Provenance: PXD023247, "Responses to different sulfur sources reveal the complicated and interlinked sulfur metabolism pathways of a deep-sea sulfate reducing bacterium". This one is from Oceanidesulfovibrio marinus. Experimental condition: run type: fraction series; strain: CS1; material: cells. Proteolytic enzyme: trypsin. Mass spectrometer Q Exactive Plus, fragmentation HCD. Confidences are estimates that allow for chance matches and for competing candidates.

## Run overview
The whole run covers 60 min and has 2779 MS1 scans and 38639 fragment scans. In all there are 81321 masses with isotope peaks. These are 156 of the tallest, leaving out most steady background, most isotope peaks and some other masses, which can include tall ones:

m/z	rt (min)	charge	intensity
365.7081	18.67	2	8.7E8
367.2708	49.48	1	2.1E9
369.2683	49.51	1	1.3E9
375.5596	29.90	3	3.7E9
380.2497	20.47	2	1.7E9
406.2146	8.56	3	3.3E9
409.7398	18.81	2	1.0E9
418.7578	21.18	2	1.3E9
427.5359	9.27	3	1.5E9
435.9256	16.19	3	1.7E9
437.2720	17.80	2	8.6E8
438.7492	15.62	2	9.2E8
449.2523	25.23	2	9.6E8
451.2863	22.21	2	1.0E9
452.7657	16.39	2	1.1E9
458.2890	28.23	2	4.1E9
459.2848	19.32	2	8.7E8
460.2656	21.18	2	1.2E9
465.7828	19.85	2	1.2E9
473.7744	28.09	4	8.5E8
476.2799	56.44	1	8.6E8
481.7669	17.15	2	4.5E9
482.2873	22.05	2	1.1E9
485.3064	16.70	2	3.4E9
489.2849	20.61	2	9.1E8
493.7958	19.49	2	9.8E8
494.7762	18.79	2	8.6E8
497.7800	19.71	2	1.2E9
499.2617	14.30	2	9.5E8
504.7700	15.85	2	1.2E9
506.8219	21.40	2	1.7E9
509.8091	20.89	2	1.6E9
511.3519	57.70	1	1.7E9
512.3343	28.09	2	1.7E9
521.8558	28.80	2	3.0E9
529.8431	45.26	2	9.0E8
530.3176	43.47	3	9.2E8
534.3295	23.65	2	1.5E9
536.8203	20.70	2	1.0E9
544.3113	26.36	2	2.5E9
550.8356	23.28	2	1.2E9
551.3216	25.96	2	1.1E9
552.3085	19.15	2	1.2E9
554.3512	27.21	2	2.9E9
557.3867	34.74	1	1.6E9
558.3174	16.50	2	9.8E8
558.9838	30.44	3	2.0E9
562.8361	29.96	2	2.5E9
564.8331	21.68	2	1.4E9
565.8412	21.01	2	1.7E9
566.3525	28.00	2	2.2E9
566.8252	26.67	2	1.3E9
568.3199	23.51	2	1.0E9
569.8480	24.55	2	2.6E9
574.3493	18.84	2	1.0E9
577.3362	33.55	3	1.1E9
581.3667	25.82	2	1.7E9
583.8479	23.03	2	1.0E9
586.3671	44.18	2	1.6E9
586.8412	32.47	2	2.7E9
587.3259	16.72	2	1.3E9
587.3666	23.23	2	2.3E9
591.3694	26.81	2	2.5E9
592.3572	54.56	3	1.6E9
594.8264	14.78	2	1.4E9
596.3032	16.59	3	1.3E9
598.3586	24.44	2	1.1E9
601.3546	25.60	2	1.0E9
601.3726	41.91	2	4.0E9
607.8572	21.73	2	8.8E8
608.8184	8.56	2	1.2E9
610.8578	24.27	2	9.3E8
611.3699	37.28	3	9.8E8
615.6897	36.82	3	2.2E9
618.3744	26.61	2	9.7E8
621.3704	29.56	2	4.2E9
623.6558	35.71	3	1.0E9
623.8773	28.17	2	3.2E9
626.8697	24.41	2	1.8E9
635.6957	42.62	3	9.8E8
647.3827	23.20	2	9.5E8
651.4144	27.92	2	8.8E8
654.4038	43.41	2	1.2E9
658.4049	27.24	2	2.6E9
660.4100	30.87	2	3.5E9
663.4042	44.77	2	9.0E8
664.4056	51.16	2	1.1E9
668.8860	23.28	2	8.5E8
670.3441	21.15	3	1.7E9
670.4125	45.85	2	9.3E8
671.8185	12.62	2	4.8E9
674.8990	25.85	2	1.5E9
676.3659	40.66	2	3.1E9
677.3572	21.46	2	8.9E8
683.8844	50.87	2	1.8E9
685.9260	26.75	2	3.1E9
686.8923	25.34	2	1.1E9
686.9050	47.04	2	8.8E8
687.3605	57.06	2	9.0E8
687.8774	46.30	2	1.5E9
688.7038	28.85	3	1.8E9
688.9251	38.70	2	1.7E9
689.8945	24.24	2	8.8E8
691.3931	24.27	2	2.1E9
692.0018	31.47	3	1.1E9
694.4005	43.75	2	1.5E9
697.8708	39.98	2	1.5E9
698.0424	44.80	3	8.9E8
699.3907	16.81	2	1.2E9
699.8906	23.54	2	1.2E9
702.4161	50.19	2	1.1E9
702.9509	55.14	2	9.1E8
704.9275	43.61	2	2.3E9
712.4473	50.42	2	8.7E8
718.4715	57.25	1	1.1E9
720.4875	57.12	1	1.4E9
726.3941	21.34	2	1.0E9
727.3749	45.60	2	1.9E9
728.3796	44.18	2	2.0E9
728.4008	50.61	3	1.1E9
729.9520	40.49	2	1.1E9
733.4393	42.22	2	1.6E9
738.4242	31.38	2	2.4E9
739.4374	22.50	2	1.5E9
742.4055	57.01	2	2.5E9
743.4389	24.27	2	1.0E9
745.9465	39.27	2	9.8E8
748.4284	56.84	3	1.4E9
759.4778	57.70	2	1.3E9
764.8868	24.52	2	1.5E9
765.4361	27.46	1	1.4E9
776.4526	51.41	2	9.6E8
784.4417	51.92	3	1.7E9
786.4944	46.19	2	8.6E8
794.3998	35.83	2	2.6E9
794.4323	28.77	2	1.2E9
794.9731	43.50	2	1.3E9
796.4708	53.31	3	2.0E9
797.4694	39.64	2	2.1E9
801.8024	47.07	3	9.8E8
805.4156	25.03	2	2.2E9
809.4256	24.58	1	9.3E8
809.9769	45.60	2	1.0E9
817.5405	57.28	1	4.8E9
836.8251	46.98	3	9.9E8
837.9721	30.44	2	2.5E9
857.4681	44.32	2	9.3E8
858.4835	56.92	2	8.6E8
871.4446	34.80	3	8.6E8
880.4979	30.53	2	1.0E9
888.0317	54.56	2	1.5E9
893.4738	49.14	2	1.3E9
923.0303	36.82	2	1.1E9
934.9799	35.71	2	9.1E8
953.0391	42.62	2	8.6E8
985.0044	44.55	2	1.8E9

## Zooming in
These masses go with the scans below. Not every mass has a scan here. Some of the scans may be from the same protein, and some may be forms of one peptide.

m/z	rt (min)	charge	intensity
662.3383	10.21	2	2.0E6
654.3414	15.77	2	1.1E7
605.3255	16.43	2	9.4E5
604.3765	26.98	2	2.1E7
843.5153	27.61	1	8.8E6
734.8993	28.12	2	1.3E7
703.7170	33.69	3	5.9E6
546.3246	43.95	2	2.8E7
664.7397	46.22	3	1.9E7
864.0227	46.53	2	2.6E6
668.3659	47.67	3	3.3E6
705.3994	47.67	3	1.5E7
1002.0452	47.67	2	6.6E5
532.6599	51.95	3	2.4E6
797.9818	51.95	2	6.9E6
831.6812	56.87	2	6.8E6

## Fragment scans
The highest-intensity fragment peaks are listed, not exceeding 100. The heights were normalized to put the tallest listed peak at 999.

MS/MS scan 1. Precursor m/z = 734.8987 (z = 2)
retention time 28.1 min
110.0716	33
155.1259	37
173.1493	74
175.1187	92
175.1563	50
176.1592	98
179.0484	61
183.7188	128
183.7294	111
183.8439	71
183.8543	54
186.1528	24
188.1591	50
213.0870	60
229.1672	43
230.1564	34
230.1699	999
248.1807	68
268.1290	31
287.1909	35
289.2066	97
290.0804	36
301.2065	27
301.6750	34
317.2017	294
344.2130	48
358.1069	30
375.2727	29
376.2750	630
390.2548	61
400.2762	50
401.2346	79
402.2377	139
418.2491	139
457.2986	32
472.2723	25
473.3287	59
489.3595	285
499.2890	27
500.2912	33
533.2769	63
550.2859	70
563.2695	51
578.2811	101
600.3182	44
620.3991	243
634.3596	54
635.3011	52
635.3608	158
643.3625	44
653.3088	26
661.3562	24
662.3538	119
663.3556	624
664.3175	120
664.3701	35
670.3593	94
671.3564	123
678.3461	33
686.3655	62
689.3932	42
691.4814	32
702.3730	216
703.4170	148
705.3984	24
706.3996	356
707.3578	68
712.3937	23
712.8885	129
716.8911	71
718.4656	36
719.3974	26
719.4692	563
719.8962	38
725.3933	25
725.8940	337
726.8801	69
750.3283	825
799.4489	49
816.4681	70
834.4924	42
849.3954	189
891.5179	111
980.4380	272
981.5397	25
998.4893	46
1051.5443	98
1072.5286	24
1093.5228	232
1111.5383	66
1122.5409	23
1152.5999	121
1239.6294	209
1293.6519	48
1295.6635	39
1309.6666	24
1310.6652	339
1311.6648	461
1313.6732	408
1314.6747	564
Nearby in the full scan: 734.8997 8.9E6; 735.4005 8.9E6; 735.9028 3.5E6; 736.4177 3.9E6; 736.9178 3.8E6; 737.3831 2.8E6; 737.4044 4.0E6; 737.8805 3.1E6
Fragment ions: 230.1699 intact tag, 289.2066 a1, 317.2017 b1, 376.2750 y1, 390.2548 a2, 418.2491 b2, 489.3595 y2, 550.2859 a3, 578.2811 b3, 620.3991 y3, 635.3011 b4, 719.4692 y4, 725.8940 prec-H2O 2+, 750.3283 b5, 834.4924 y5, 849.3954 b6, 891.5179 y6, 980.4380 b7, 1051.5443 y7, 1093.5228 b8, 1152.5999 y8
Best candidate: [TMT6plex]-STC[Carbamidomethyl]GDVMLK[TMT6plex]
Assignment confidence: 0.99

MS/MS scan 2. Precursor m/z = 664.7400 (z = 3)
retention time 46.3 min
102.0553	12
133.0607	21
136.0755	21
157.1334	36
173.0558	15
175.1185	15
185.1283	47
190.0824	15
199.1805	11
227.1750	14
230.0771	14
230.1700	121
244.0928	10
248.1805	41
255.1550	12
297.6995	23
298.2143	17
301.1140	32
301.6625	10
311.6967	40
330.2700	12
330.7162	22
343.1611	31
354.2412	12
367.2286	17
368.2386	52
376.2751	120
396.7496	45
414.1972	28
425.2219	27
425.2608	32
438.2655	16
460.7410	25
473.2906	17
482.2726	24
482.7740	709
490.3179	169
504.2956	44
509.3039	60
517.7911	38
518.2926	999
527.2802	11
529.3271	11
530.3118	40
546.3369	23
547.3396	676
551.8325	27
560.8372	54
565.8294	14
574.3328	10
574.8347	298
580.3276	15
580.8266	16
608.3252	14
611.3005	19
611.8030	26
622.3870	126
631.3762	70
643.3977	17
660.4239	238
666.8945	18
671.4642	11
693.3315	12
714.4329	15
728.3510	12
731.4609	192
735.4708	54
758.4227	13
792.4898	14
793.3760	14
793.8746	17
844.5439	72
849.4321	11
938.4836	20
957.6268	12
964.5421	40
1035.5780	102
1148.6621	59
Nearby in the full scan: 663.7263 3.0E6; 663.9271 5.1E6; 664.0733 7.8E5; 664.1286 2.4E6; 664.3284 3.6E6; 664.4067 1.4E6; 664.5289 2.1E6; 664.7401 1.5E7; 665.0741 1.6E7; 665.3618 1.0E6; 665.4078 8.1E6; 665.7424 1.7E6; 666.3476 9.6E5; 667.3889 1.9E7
Fragment ions: 157.1334 internal-AI-CO, 173.0558 internal-GD, 185.1283 internal-AI, 199.1805 internal-IL-CO, 227.1750 internal-IL, 230.0771 internal-GGD, 230.1700 intact tag, 244.0928 internal-GDA, 255.1550 b3 2+, 298.2143 internal-AIL, 301.1140 internal-GGDA, 311.6967 b4 2+, 330.7162 y4 2+, 343.1611 internal-LGGD, 367.2286 b1, 368.2386 b5 2+, 376.2751 y1, 396.7496 b6 2+, 425.2608 b7 2+, 438.2655 b2, 473.2906 y2-NH3, 482.7740 b8 2+, 490.3179 y2, 509.3039 b3, 518.2926 b9 2+, 529.3271 y3-H2O, 530.3118 y3-NH3, 547.3396 y3, 565.8294 b10-H2O 2+, 574.8347 b10 2+, 622.3870 b4, 631.3762 b11 2+, 643.3977 y4-NH3, 660.4239 y4, 666.8945 b12 2+, 714.4329 y5-NH3, 731.4609 y5, 735.4708 b5, 792.4898 b6, 844.5439 y6, 957.6268 y7, 964.5421 b8, 1035.5780 b9, 1148.6621 b10
Best candidate: [TMT6plex]-HAAILGGDALLALGNK[TMT6plex]
Assignment confidence: 0.99

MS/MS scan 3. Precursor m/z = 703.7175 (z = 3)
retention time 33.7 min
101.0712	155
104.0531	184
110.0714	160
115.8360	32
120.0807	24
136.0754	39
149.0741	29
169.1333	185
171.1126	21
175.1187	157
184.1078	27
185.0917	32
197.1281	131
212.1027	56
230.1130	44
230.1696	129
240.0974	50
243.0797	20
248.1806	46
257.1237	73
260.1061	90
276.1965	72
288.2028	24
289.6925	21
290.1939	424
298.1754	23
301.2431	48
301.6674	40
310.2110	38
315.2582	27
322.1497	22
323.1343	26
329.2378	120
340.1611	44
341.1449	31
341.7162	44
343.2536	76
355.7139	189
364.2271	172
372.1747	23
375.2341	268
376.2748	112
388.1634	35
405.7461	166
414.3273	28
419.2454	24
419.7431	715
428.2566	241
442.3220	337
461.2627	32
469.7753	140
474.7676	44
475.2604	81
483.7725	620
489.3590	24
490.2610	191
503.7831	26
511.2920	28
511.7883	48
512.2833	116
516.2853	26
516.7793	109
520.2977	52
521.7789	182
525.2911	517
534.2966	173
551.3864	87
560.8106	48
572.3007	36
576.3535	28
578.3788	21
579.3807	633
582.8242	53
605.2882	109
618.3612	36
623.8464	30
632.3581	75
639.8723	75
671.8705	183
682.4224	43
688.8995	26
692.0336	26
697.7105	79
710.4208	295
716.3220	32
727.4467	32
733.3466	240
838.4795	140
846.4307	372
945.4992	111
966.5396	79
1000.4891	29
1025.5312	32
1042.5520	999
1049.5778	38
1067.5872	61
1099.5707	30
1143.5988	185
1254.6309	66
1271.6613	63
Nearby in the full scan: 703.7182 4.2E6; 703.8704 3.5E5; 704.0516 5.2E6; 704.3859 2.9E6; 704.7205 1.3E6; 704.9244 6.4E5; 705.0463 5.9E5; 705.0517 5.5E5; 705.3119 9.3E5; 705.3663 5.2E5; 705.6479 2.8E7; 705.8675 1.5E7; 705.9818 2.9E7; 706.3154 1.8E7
Fragment ions: 101.0712 Imm-Q, 104.0531 Imm-M, 110.0714 Imm-H, 169.1333 internal-PV-CO, 175.1187 y1, 197.1281 internal-PV, 212.1027 internal-QT-H2O, 230.1130 internal-QT, 230.1696 intact tag, 257.1237 internal-QQ, 260.1061 internal-MQ, 288.2028 y2, 290.1939 b3 2+, 298.1754 internal-TPV, 301.2431 a1, 310.2110 internal-PVL, 329.2378 b1, 355.7139 b4 2+, 375.2341 y3, 388.1634 internal-MQQ, 414.3273 a2, 419.7431 b5 2+, 442.3220 b2, 474.7676 b6-H2O 2+, 475.2604 b6-NH3 2+, 483.7725 b6 2+, 490.2610 y4, 521.7789 y9 2+, 525.2911 b7-H2O 2+, 534.2966 b7 2+, 551.3864 a3, 572.3007 y10 2+, 579.3807 b3, 582.8242 b8 2+, 605.2882 y5, 623.8464 b9-NH3 2+, 632.3581 b9 2+, 682.4224 a4, 688.8995 b10 2+, 697.7105 prec-H2O 3+, 710.4208 b4, 716.3220 y6-NH3, 733.3466 y6, 838.4795 b5, 846.4307 y7, 945.4992 y8, 966.5396 b6, 1025.5312 y9-NH3, 1042.5520 y9, 1049.5778 b7-H2O, 1067.5872 b7, 1143.5988 y10, 1254.6309 y11-NH3, 1271.6613 y11
Best candidate: [TMT6plex]-VIHMQQTPVLQDDSIR
Assignment confidence: 0.99

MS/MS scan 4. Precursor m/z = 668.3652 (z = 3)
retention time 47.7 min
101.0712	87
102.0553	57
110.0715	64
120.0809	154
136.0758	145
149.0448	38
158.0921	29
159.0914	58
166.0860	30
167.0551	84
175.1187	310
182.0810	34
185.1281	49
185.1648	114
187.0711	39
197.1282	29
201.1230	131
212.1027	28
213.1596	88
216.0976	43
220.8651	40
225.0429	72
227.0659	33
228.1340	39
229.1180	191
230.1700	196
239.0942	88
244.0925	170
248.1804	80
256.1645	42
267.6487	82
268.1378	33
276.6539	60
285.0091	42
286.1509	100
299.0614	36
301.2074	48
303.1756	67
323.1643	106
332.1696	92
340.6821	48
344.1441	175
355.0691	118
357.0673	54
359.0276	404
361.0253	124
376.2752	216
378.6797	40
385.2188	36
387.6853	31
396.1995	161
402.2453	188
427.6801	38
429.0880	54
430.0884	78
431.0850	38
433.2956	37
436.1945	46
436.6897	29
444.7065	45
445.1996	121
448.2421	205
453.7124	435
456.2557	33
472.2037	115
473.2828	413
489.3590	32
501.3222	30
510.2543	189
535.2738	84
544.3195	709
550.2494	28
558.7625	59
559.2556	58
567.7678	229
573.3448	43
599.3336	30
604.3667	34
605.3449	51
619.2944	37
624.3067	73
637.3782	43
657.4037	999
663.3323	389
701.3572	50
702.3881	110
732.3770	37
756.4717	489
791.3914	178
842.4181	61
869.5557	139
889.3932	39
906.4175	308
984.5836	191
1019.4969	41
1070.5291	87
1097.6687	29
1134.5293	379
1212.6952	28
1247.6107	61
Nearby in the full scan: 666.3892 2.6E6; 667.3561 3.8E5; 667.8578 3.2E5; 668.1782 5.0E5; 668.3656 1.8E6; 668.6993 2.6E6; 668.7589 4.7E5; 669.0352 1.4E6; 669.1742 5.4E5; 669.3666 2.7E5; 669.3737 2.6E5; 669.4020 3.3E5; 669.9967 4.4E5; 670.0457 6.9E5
Fragment ions: 101.0712 Imm-Q, 158.0921 y1-NH3, 175.1187 y1, 185.1281 internal-IA, 185.1648 internal-LV-CO, 201.1230 internal-DL-CO, 213.1596 internal-LV, 216.0976 internal-SQ, 228.1340 internal-VQ, 229.1180 internal-DL, 230.1700 intact tag, 244.0925 internal-QD, 256.1645 internal-IAA, 286.1509 y2-NH3, 301.2074 b1, 303.1756 y2, 344.1441 internal-DLD, 385.2188 y3-NH3, 402.2453 y3, 448.2421 b2, 456.2557 y4-NH3, 472.2037 internal-QDLD, 473.2828 y4, 535.2738 b3, 544.3195 y5, 599.3336 b4-CH4SO, 657.4037 y6, 663.3323 b4, 756.4717 y7, 791.3914 b5, 842.4181 b6-CH4SO, 869.5557 y8, 889.3932 b6-NH3, 906.4175 b6, 984.5836 y9, 1019.4969 b7, 1070.5291 b8-CH4SO, 1097.6687 y10, 1134.5293 b8, 1212.6952 y11, 1247.6107 b9
Best candidate: [TMT6plex]-AM[Oxidation]SQQDLDLVIAAVQR
Assignment confidence: 0.99

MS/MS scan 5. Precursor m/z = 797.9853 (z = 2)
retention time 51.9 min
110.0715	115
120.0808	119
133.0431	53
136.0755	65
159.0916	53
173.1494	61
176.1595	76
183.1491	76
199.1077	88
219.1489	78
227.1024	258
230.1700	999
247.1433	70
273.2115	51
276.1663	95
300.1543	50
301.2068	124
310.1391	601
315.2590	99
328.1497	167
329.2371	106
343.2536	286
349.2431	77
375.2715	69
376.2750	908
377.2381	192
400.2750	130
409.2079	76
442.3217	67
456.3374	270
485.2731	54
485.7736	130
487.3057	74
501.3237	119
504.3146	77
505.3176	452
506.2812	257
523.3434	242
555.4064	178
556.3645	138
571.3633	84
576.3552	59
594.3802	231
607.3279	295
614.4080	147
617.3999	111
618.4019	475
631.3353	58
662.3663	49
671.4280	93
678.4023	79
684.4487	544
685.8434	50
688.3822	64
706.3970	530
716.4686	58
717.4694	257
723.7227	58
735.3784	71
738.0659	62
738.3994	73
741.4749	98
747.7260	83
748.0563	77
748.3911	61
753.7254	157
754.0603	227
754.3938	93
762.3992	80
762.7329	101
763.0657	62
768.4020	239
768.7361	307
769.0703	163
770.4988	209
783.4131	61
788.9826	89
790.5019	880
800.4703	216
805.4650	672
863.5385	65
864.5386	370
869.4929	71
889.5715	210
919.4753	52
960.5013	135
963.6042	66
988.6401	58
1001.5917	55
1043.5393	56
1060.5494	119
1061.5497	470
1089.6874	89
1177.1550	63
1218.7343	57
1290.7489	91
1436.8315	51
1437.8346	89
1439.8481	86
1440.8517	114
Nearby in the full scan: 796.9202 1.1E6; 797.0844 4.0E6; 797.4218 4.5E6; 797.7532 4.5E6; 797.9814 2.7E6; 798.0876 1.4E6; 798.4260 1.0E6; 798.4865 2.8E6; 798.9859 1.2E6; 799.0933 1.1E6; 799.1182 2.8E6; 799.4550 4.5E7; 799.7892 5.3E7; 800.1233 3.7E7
Fragment ions: 120.0808 Imm-F, 230.1700 intact tag, 349.2431 a1, 376.2750 y1, 377.2381 b1, 506.2812 b2, 523.3434 y2, 594.3802 y3, 607.3279 b3, 678.4023 a4, 688.3822 b4-H2O, 706.3970 b4, 788.9826 prec-H2O 2+, 790.5019 y5, 805.4650 b5, 889.5715 y6, 988.6401 y7, 1001.5917 b7, 1089.6874 y8, 1218.7343 y9
Best candidate: [TMT6plex]-FETVVPVAFK[TMT6plex]
Assignment confidence: 0.99

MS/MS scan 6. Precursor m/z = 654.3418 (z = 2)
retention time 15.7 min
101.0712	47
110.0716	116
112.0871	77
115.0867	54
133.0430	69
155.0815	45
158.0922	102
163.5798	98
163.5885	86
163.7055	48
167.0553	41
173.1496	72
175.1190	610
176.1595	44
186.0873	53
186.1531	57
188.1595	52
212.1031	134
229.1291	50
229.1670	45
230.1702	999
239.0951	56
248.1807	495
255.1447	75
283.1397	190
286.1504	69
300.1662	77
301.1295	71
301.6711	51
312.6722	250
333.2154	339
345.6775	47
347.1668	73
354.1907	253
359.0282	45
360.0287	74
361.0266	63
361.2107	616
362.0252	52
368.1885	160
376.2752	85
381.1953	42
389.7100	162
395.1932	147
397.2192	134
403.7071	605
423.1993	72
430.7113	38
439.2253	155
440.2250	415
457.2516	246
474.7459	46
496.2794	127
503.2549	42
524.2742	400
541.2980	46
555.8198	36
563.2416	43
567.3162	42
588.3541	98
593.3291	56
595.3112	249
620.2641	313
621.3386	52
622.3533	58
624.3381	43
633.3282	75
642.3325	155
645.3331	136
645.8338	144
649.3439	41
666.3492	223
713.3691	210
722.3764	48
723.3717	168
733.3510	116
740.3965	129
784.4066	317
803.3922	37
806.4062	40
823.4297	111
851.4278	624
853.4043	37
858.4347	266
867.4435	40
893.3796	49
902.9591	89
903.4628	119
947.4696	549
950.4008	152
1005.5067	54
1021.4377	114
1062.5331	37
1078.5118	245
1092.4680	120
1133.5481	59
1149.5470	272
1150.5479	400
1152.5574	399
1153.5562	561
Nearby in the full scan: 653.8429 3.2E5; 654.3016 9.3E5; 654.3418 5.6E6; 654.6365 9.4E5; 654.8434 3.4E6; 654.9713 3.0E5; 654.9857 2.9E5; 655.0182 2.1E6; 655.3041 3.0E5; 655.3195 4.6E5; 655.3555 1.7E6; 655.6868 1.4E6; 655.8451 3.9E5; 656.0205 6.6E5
Fragment ions: 101.0712 Imm-Q, 112.0871 Imm-R-NH3, 158.0922 y1-NH3, 175.1190 y1, 186.0873 internal-GGA, 212.1031 internal-PGG, 229.1291 y5 2+, 230.1702 intact tag, 283.1397 internal-GQP, 286.1504 y3-NH3, 333.2154 a1, 361.2107 b1, 440.2250 y5-NH3, 457.2516 y5, 496.2794 a2, 524.2742 b2, 567.3162 a3, 595.3112 b3, 642.3325 y7, 645.3331 prec-H2O 2+, 645.8338 prec-H2O 2+ M+1, 666.3492 b4, 713.3691 y8, 723.3717 b5, 784.4066 y9, 823.4297 a6, 851.4278 b6, 947.4696 y10, 1005.5067 b8, 1062.5331 b9
Best candidate: [TMT6plex]-MYAAGQPGGAR
Assignment confidence: 0.99

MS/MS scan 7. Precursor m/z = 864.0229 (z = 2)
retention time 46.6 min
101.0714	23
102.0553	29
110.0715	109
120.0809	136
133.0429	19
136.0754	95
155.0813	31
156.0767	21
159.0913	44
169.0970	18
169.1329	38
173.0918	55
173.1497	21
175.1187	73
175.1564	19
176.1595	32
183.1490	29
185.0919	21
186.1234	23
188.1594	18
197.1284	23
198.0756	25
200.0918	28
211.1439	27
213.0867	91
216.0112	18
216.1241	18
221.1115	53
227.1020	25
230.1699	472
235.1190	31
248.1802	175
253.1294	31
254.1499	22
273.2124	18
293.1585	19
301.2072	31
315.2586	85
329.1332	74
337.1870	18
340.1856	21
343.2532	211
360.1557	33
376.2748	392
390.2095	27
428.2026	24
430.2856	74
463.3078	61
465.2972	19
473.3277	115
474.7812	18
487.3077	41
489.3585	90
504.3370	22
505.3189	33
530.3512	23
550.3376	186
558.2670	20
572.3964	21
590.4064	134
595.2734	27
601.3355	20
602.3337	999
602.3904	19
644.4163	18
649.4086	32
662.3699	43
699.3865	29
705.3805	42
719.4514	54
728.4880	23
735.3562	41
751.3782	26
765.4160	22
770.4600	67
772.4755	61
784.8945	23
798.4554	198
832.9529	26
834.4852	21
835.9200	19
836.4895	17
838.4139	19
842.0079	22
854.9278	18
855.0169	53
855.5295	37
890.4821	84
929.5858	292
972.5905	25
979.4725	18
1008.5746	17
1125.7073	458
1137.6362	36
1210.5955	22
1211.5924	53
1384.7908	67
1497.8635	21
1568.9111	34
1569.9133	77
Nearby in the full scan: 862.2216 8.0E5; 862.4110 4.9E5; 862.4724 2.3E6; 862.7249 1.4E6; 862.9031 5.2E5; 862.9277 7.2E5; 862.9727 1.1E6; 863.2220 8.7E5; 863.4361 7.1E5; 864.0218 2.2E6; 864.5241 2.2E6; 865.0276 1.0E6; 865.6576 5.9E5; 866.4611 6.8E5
Fragment ions: -
Best candidate: not identified

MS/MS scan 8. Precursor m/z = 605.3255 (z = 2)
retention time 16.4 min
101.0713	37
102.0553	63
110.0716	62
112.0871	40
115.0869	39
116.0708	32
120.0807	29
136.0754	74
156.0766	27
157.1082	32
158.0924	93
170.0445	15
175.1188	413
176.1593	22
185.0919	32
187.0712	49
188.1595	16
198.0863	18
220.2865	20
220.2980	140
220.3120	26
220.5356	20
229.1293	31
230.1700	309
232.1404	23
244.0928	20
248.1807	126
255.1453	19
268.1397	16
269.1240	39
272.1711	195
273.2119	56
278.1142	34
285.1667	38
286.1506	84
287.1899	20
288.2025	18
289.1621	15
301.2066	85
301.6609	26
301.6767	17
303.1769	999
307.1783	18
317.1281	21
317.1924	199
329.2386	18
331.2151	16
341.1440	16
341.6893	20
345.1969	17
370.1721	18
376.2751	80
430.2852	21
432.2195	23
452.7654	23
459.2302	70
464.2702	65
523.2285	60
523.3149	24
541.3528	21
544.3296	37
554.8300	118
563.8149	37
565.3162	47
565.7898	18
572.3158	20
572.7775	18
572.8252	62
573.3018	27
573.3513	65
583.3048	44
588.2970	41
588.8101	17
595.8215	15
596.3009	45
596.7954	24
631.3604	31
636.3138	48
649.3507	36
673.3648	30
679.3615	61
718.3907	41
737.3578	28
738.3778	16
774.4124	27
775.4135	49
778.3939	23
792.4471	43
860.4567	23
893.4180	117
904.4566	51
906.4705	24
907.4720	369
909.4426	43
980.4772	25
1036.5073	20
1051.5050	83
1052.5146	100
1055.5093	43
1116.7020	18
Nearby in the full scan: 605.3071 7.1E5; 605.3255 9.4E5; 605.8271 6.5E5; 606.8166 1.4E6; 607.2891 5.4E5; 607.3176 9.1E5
Fragment ions: 101.0713 Imm-Q, 112.0871 Imm-R-NH3, 136.0754 Imm-Y, 157.1082 y1-H2O, 158.0924 y1-NH3, 175.1188 y1, 230.1700 intact tag, 244.0928 internal-DQ, 273.2119 a1, 285.1667 y2-H2O, 286.1506 y2-NH3, 301.2066 b1, 303.1769 y2, 464.2702 b2, 565.3162 b3, 679.3615 b4, 775.4135 b5-NH3, 792.4471 b5, 907.4720 b6, 909.4426 y7
Best candidate: [TMT6plex]-AYTNLDQR
Assignment confidence: 0.99

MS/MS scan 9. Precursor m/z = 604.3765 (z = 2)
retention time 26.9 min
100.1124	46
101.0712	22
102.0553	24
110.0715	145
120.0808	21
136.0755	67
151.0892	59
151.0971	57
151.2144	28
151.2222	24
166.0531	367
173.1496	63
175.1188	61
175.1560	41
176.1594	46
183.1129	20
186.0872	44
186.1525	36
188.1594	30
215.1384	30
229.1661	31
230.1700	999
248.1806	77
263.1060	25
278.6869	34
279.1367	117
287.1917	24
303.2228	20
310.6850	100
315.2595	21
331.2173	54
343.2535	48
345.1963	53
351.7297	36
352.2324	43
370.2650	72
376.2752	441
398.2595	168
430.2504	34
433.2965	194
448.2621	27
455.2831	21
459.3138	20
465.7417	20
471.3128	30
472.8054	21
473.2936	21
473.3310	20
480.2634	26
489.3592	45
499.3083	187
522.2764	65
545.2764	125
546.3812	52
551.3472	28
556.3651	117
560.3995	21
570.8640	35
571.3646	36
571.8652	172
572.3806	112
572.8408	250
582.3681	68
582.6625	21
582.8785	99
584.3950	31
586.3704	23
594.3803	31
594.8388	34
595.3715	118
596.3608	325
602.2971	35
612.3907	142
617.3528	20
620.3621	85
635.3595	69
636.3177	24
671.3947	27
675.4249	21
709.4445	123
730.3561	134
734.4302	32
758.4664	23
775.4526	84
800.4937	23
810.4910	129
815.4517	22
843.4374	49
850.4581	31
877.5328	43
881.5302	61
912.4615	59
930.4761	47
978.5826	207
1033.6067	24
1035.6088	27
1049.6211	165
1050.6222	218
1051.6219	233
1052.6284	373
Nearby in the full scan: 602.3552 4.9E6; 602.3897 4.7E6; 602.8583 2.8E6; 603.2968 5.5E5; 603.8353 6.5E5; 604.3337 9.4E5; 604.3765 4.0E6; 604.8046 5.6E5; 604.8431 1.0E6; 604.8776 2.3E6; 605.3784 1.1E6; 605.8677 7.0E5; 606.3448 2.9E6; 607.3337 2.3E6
Fragment ions: 136.0755 Imm-Y, 230.1700 intact tag, 370.2650 a2, 376.2752 y1, 398.2595 b2, 433.2965 y2, 471.3128 a3, 499.3083 b3, 584.3950 a4, 594.3803 b4-H2O, 595.3715 prec-H2O 2+, 596.3608 y3, 612.3907 b4, 709.4445 y4, 775.4526 b5, 810.4910 y5, 881.5302 y6
Best candidate: [TMT6plex]-PATIYGK[TMT6plex]
Assignment confidence: 0.90

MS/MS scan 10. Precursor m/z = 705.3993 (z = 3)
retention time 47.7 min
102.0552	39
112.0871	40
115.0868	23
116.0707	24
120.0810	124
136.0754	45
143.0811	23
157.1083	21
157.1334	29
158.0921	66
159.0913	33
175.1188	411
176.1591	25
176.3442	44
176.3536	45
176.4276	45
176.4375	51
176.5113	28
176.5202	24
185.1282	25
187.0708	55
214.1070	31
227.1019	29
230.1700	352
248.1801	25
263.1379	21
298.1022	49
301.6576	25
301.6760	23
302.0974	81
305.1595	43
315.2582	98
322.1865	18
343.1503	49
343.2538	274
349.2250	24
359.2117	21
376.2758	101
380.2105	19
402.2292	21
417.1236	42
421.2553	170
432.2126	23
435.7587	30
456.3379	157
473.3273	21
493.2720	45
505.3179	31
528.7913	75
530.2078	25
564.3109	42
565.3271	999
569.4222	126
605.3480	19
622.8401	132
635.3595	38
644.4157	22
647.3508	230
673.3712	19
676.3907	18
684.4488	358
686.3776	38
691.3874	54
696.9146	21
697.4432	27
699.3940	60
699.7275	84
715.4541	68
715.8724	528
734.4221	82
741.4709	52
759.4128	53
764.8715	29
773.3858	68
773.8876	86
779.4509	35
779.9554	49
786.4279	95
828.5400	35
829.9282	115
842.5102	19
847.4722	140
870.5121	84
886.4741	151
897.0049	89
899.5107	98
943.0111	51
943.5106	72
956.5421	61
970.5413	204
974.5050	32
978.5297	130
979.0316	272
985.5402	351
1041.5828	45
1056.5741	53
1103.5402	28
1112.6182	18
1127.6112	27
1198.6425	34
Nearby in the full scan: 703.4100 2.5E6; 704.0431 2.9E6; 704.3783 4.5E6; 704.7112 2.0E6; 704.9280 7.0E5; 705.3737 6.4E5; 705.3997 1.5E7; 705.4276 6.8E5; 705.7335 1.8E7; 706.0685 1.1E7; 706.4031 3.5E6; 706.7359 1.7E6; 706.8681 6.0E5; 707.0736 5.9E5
Fragment ions: 102.0552 Imm-E, 112.0871 Imm-R-NH3, 115.0868 internal-AA-CO, 120.0810 Imm-F, 143.0811 internal-AA, 157.1083 y1-H2O, 157.1334 internal-AI-CO, 158.0921 y1-NH3, 175.1188 y1, 185.1282 internal-AI, 187.0708 internal-GE, 227.1019 internal-PE, 230.1700 intact tag, 302.0974 internal-DGE, 305.1595 y2-NH3, 315.2582 a1, 322.1865 y2, 343.2538 b1, 402.2292 y6 2+, 417.1236 internal-DGED, 421.2553 y3, 456.3379 b2, 565.3271 y10 2+, 569.4222 b3, 622.8401 y11 2+, 647.3508 y5, 684.4488 b4, 699.3940 prec-H2O 3+, 699.7275 prec-NH3 3+, 715.8724 y13 2+, 734.4221 b12 2+, 741.4709 b5, 764.8715 y14-NH3 2+, 773.3858 y14 2+, 773.8876 y14 2+ M+1, 786.4279 y6-NH3, 829.9282 y15 2+, 847.4722 b14 2+, 870.5121 b6, 886.4741 y16 2+, 897.0049 b15 2+, 899.5107 y7-NH3, 970.5413 b16 2+, 985.5402 b7, 1041.5828 y9-NH3, 1056.5741 b8, 1112.6182 y10-NH3, 1127.6112 b9, 1198.6425 b10
Best candidate: [TMT6plex]-LLLDGEDAAAIRPEVFR
Assignment confidence: 0.99
Likely co-fragmented peptide: [TMT6plex]-VTITAIGQESGAPLWSTR (3+, m/z 706.06): 644.4157 b4, 715.4541 b5, 759.4128 y6, 828.5400 b6, 974.5050 y9, 1103.5402 y10

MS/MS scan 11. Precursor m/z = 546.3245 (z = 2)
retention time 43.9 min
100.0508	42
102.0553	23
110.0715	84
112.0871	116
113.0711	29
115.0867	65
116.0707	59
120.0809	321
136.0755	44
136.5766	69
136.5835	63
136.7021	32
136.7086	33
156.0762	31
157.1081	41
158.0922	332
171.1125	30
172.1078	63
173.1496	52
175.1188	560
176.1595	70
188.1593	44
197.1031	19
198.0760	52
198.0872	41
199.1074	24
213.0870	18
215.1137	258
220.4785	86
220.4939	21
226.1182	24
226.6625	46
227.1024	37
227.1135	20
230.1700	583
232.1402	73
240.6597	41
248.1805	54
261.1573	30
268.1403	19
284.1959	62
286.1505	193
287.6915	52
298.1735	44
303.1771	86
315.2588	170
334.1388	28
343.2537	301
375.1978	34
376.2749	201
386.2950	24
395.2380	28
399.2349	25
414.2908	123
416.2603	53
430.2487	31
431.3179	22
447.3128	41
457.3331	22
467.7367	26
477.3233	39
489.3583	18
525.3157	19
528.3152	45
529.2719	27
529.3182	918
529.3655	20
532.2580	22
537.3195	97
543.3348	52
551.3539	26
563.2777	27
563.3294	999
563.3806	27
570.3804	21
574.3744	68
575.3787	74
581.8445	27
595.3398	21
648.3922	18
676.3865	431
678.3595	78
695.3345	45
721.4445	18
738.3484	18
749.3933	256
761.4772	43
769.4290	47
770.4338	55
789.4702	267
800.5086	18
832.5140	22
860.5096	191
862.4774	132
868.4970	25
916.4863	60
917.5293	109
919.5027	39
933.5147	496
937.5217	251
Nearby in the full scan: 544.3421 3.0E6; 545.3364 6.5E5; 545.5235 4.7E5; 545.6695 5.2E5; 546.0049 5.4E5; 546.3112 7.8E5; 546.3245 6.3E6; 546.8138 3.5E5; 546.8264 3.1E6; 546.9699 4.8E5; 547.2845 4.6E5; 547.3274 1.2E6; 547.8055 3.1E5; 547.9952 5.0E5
Fragment ions: 112.0871 Imm-R-NH3, 120.0809 Imm-F, 157.1081 y1-H2O, 158.0922 y1-NH3, 175.1188 y1, 215.1137 y2-NH3, 230.1700 intact tag, 232.1402 y2, 261.1573 internal-FL, 286.1505 y3-NH3, 303.1771 y3, 315.2588 a1, 334.1388 internal-ADF, 343.2537 b1, 375.1978 y7 2+, 386.2950 a2, 399.2349 y4-NH3, 414.2908 b2, 416.2603 y4, 529.3182 b3, 537.3195 prec-H2O 2+, 563.3294 y5, 648.3922 a4, 676.3865 b4, 678.3595 y6, 749.3933 y7, 761.4772 a5, 789.4702 b5, 832.5140 a6, 860.5096 b6, 917.5293 b7
Best candidate: [TMT6plex]-LADFLAGR
Assignment confidence: 0.99

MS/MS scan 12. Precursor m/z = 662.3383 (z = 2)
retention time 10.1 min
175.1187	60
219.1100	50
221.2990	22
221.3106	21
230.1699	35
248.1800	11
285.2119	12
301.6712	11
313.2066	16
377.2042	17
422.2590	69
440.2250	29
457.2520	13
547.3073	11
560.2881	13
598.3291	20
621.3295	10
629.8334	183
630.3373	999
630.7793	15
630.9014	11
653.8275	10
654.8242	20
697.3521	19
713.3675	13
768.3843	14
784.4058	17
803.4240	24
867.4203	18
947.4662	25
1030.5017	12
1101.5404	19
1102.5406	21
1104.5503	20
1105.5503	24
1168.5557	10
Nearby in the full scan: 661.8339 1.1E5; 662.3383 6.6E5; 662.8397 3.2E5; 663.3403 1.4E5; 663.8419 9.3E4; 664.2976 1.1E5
Relative to scan 6, this peptide measures about 15.99 Da heavier. The peaks in common include that scan's y1, y5, y8, y9 and y10. Moved by the same mass: that scan's b1 to 377.2042, b6 to 867.4203.
Fragment ions: 175.1187 y1, 230.1699 intact tag, 377.2042 b1, 440.2250 y5-NH3, 457.2520 y5, 547.3073 b3-CH4SO, 630.3373 prec-CH4SO 2+, 653.8275 prec-NH3 2+, 713.3675 y8, 784.4058 y9, 803.4240 b6-CH4SO, 867.4203 b6, 947.4662 y10
Best candidate: [TMT6plex]-M[Oxidation]YAAGQPGGAR
Assignment confidence: 0.90

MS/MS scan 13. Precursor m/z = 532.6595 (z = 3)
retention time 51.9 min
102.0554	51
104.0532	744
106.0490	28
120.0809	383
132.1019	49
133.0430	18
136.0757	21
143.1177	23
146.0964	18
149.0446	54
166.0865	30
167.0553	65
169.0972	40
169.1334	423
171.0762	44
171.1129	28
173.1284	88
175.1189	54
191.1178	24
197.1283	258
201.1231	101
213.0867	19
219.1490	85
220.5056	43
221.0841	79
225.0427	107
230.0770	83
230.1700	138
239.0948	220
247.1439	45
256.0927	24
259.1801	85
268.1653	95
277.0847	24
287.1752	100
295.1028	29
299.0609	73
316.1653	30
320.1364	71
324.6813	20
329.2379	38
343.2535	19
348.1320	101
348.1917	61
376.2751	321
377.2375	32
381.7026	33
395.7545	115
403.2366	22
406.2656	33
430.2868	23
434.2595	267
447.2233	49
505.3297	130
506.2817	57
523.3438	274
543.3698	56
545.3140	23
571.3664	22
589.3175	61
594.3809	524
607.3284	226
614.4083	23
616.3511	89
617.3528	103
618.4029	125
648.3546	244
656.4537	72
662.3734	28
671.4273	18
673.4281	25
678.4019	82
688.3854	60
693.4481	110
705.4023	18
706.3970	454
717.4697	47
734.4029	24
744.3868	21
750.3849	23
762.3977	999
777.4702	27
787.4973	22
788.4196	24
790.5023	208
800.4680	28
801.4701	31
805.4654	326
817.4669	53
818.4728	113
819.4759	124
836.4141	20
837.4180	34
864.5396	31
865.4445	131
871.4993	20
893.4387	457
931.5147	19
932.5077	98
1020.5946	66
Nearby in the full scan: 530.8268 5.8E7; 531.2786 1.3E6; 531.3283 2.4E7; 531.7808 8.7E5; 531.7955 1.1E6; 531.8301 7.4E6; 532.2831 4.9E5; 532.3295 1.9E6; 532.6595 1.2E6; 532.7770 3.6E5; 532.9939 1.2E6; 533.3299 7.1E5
Fragment ions: 102.0554 Imm-E, 120.0809 Imm-F, 230.1700 intact tag, 268.1653 internal-PVA, 376.2751 y1, 377.2375 b1, 395.7545 y5 2+, 505.3297 y2-H2O, 506.2817 b2, 523.3438 y2, 589.3175 b3-H2O, 594.3809 y3, 607.3284 b3, 678.4019 a4, 688.3854 b4-H2O, 693.4481 y4, 706.3970 b4, 777.4702 a5, 790.5023 y5, 805.4654 b5
Best candidate: [TMT6plex]-FETVVPVAFK[TMT6plex] with an M+1 precursor
Assignment confidence: 0.99

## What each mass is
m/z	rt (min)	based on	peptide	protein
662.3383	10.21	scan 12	[TMT6plex]-M[Oxidation]YAAGQPGGAR	cas1e
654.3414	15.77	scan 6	[TMT6plex]-MYAAGQPGGAR	cas1e
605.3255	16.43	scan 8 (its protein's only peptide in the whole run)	[TMT6plex]-AYTNLDQR	ADP,ATP carrier protein (A0A6P1ZFX5) (rests on one peptide)
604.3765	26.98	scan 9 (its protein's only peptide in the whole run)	[TMT6plex]-PATIYGK[TMT6plex]	Glutaredoxin (A0A6P1ZNN6) (rests on one peptide)
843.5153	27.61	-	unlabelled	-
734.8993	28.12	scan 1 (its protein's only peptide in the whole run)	[TMT6plex]-STC[Carbamidomethyl]GDVMLK[TMT6plex]	trpF (rests on one peptide)
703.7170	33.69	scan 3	[TMT6plex]-VIHMQQTPVLQDDSIR	ATP-binding cassette domain-containing protein (A0ABX6NHQ5)
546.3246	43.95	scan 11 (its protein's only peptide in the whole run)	[TMT6plex]-LADFLAGR	Radical SAM protein (A0ABX6NAL8) (rests on one peptide)
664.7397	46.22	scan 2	[TMT6plex]-HAAILGGDALLALGNK[TMT6plex]	Polyprenyl synthetase family protein (A0A6P1ZGX3)
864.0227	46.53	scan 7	unlabelled	-
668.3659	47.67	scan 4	[TMT6plex]-AM[Oxidation]SQQDLDLVIAAVQR	Polyprenyl synthetase family protein (A0A6P1ZGX3)
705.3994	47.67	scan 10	[TMT6plex]-LLLDGEDAAAIRPEVFR	ATP-binding cassette domain-containing protein (A0ABX6NHQ5)
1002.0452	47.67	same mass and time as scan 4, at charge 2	[TMT6plex]-AM[Oxidation]SQQDLDLVIAAVQR	Polyprenyl synthetase family protein (A0A6P1ZGX3)
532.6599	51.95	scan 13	[TMT6plex]-FETVVPVAFK[TMT6plex] with an M+1 precursor	cas1e
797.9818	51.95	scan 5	[TMT6plex]-FETVVPVAFK[TMT6plex]	cas1e
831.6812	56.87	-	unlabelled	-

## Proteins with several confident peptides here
- Scans 2 and 4: 2 peptides of Polyprenyl synthetase family protein (DQK91_13885, A0A6P1ZGX3). These scans cover residues 103-118 and 283-298 of its 347 residues.
- Scans 3 and 10: 2 peptides of ATP-binding cassette domain-containing protein (E8L03_15060, A0ABX6NHQ5). These scans cover residues 70-86 and 89-104 of its 233 residues.
- Scans 5, 6, 12 and 13: 2 peptides of CRISPR-associated endonuclease Cas1 (cas1e, A0ABX6NCQ3). These scans cover residues 84-94 and 224-233 of its 303 residues.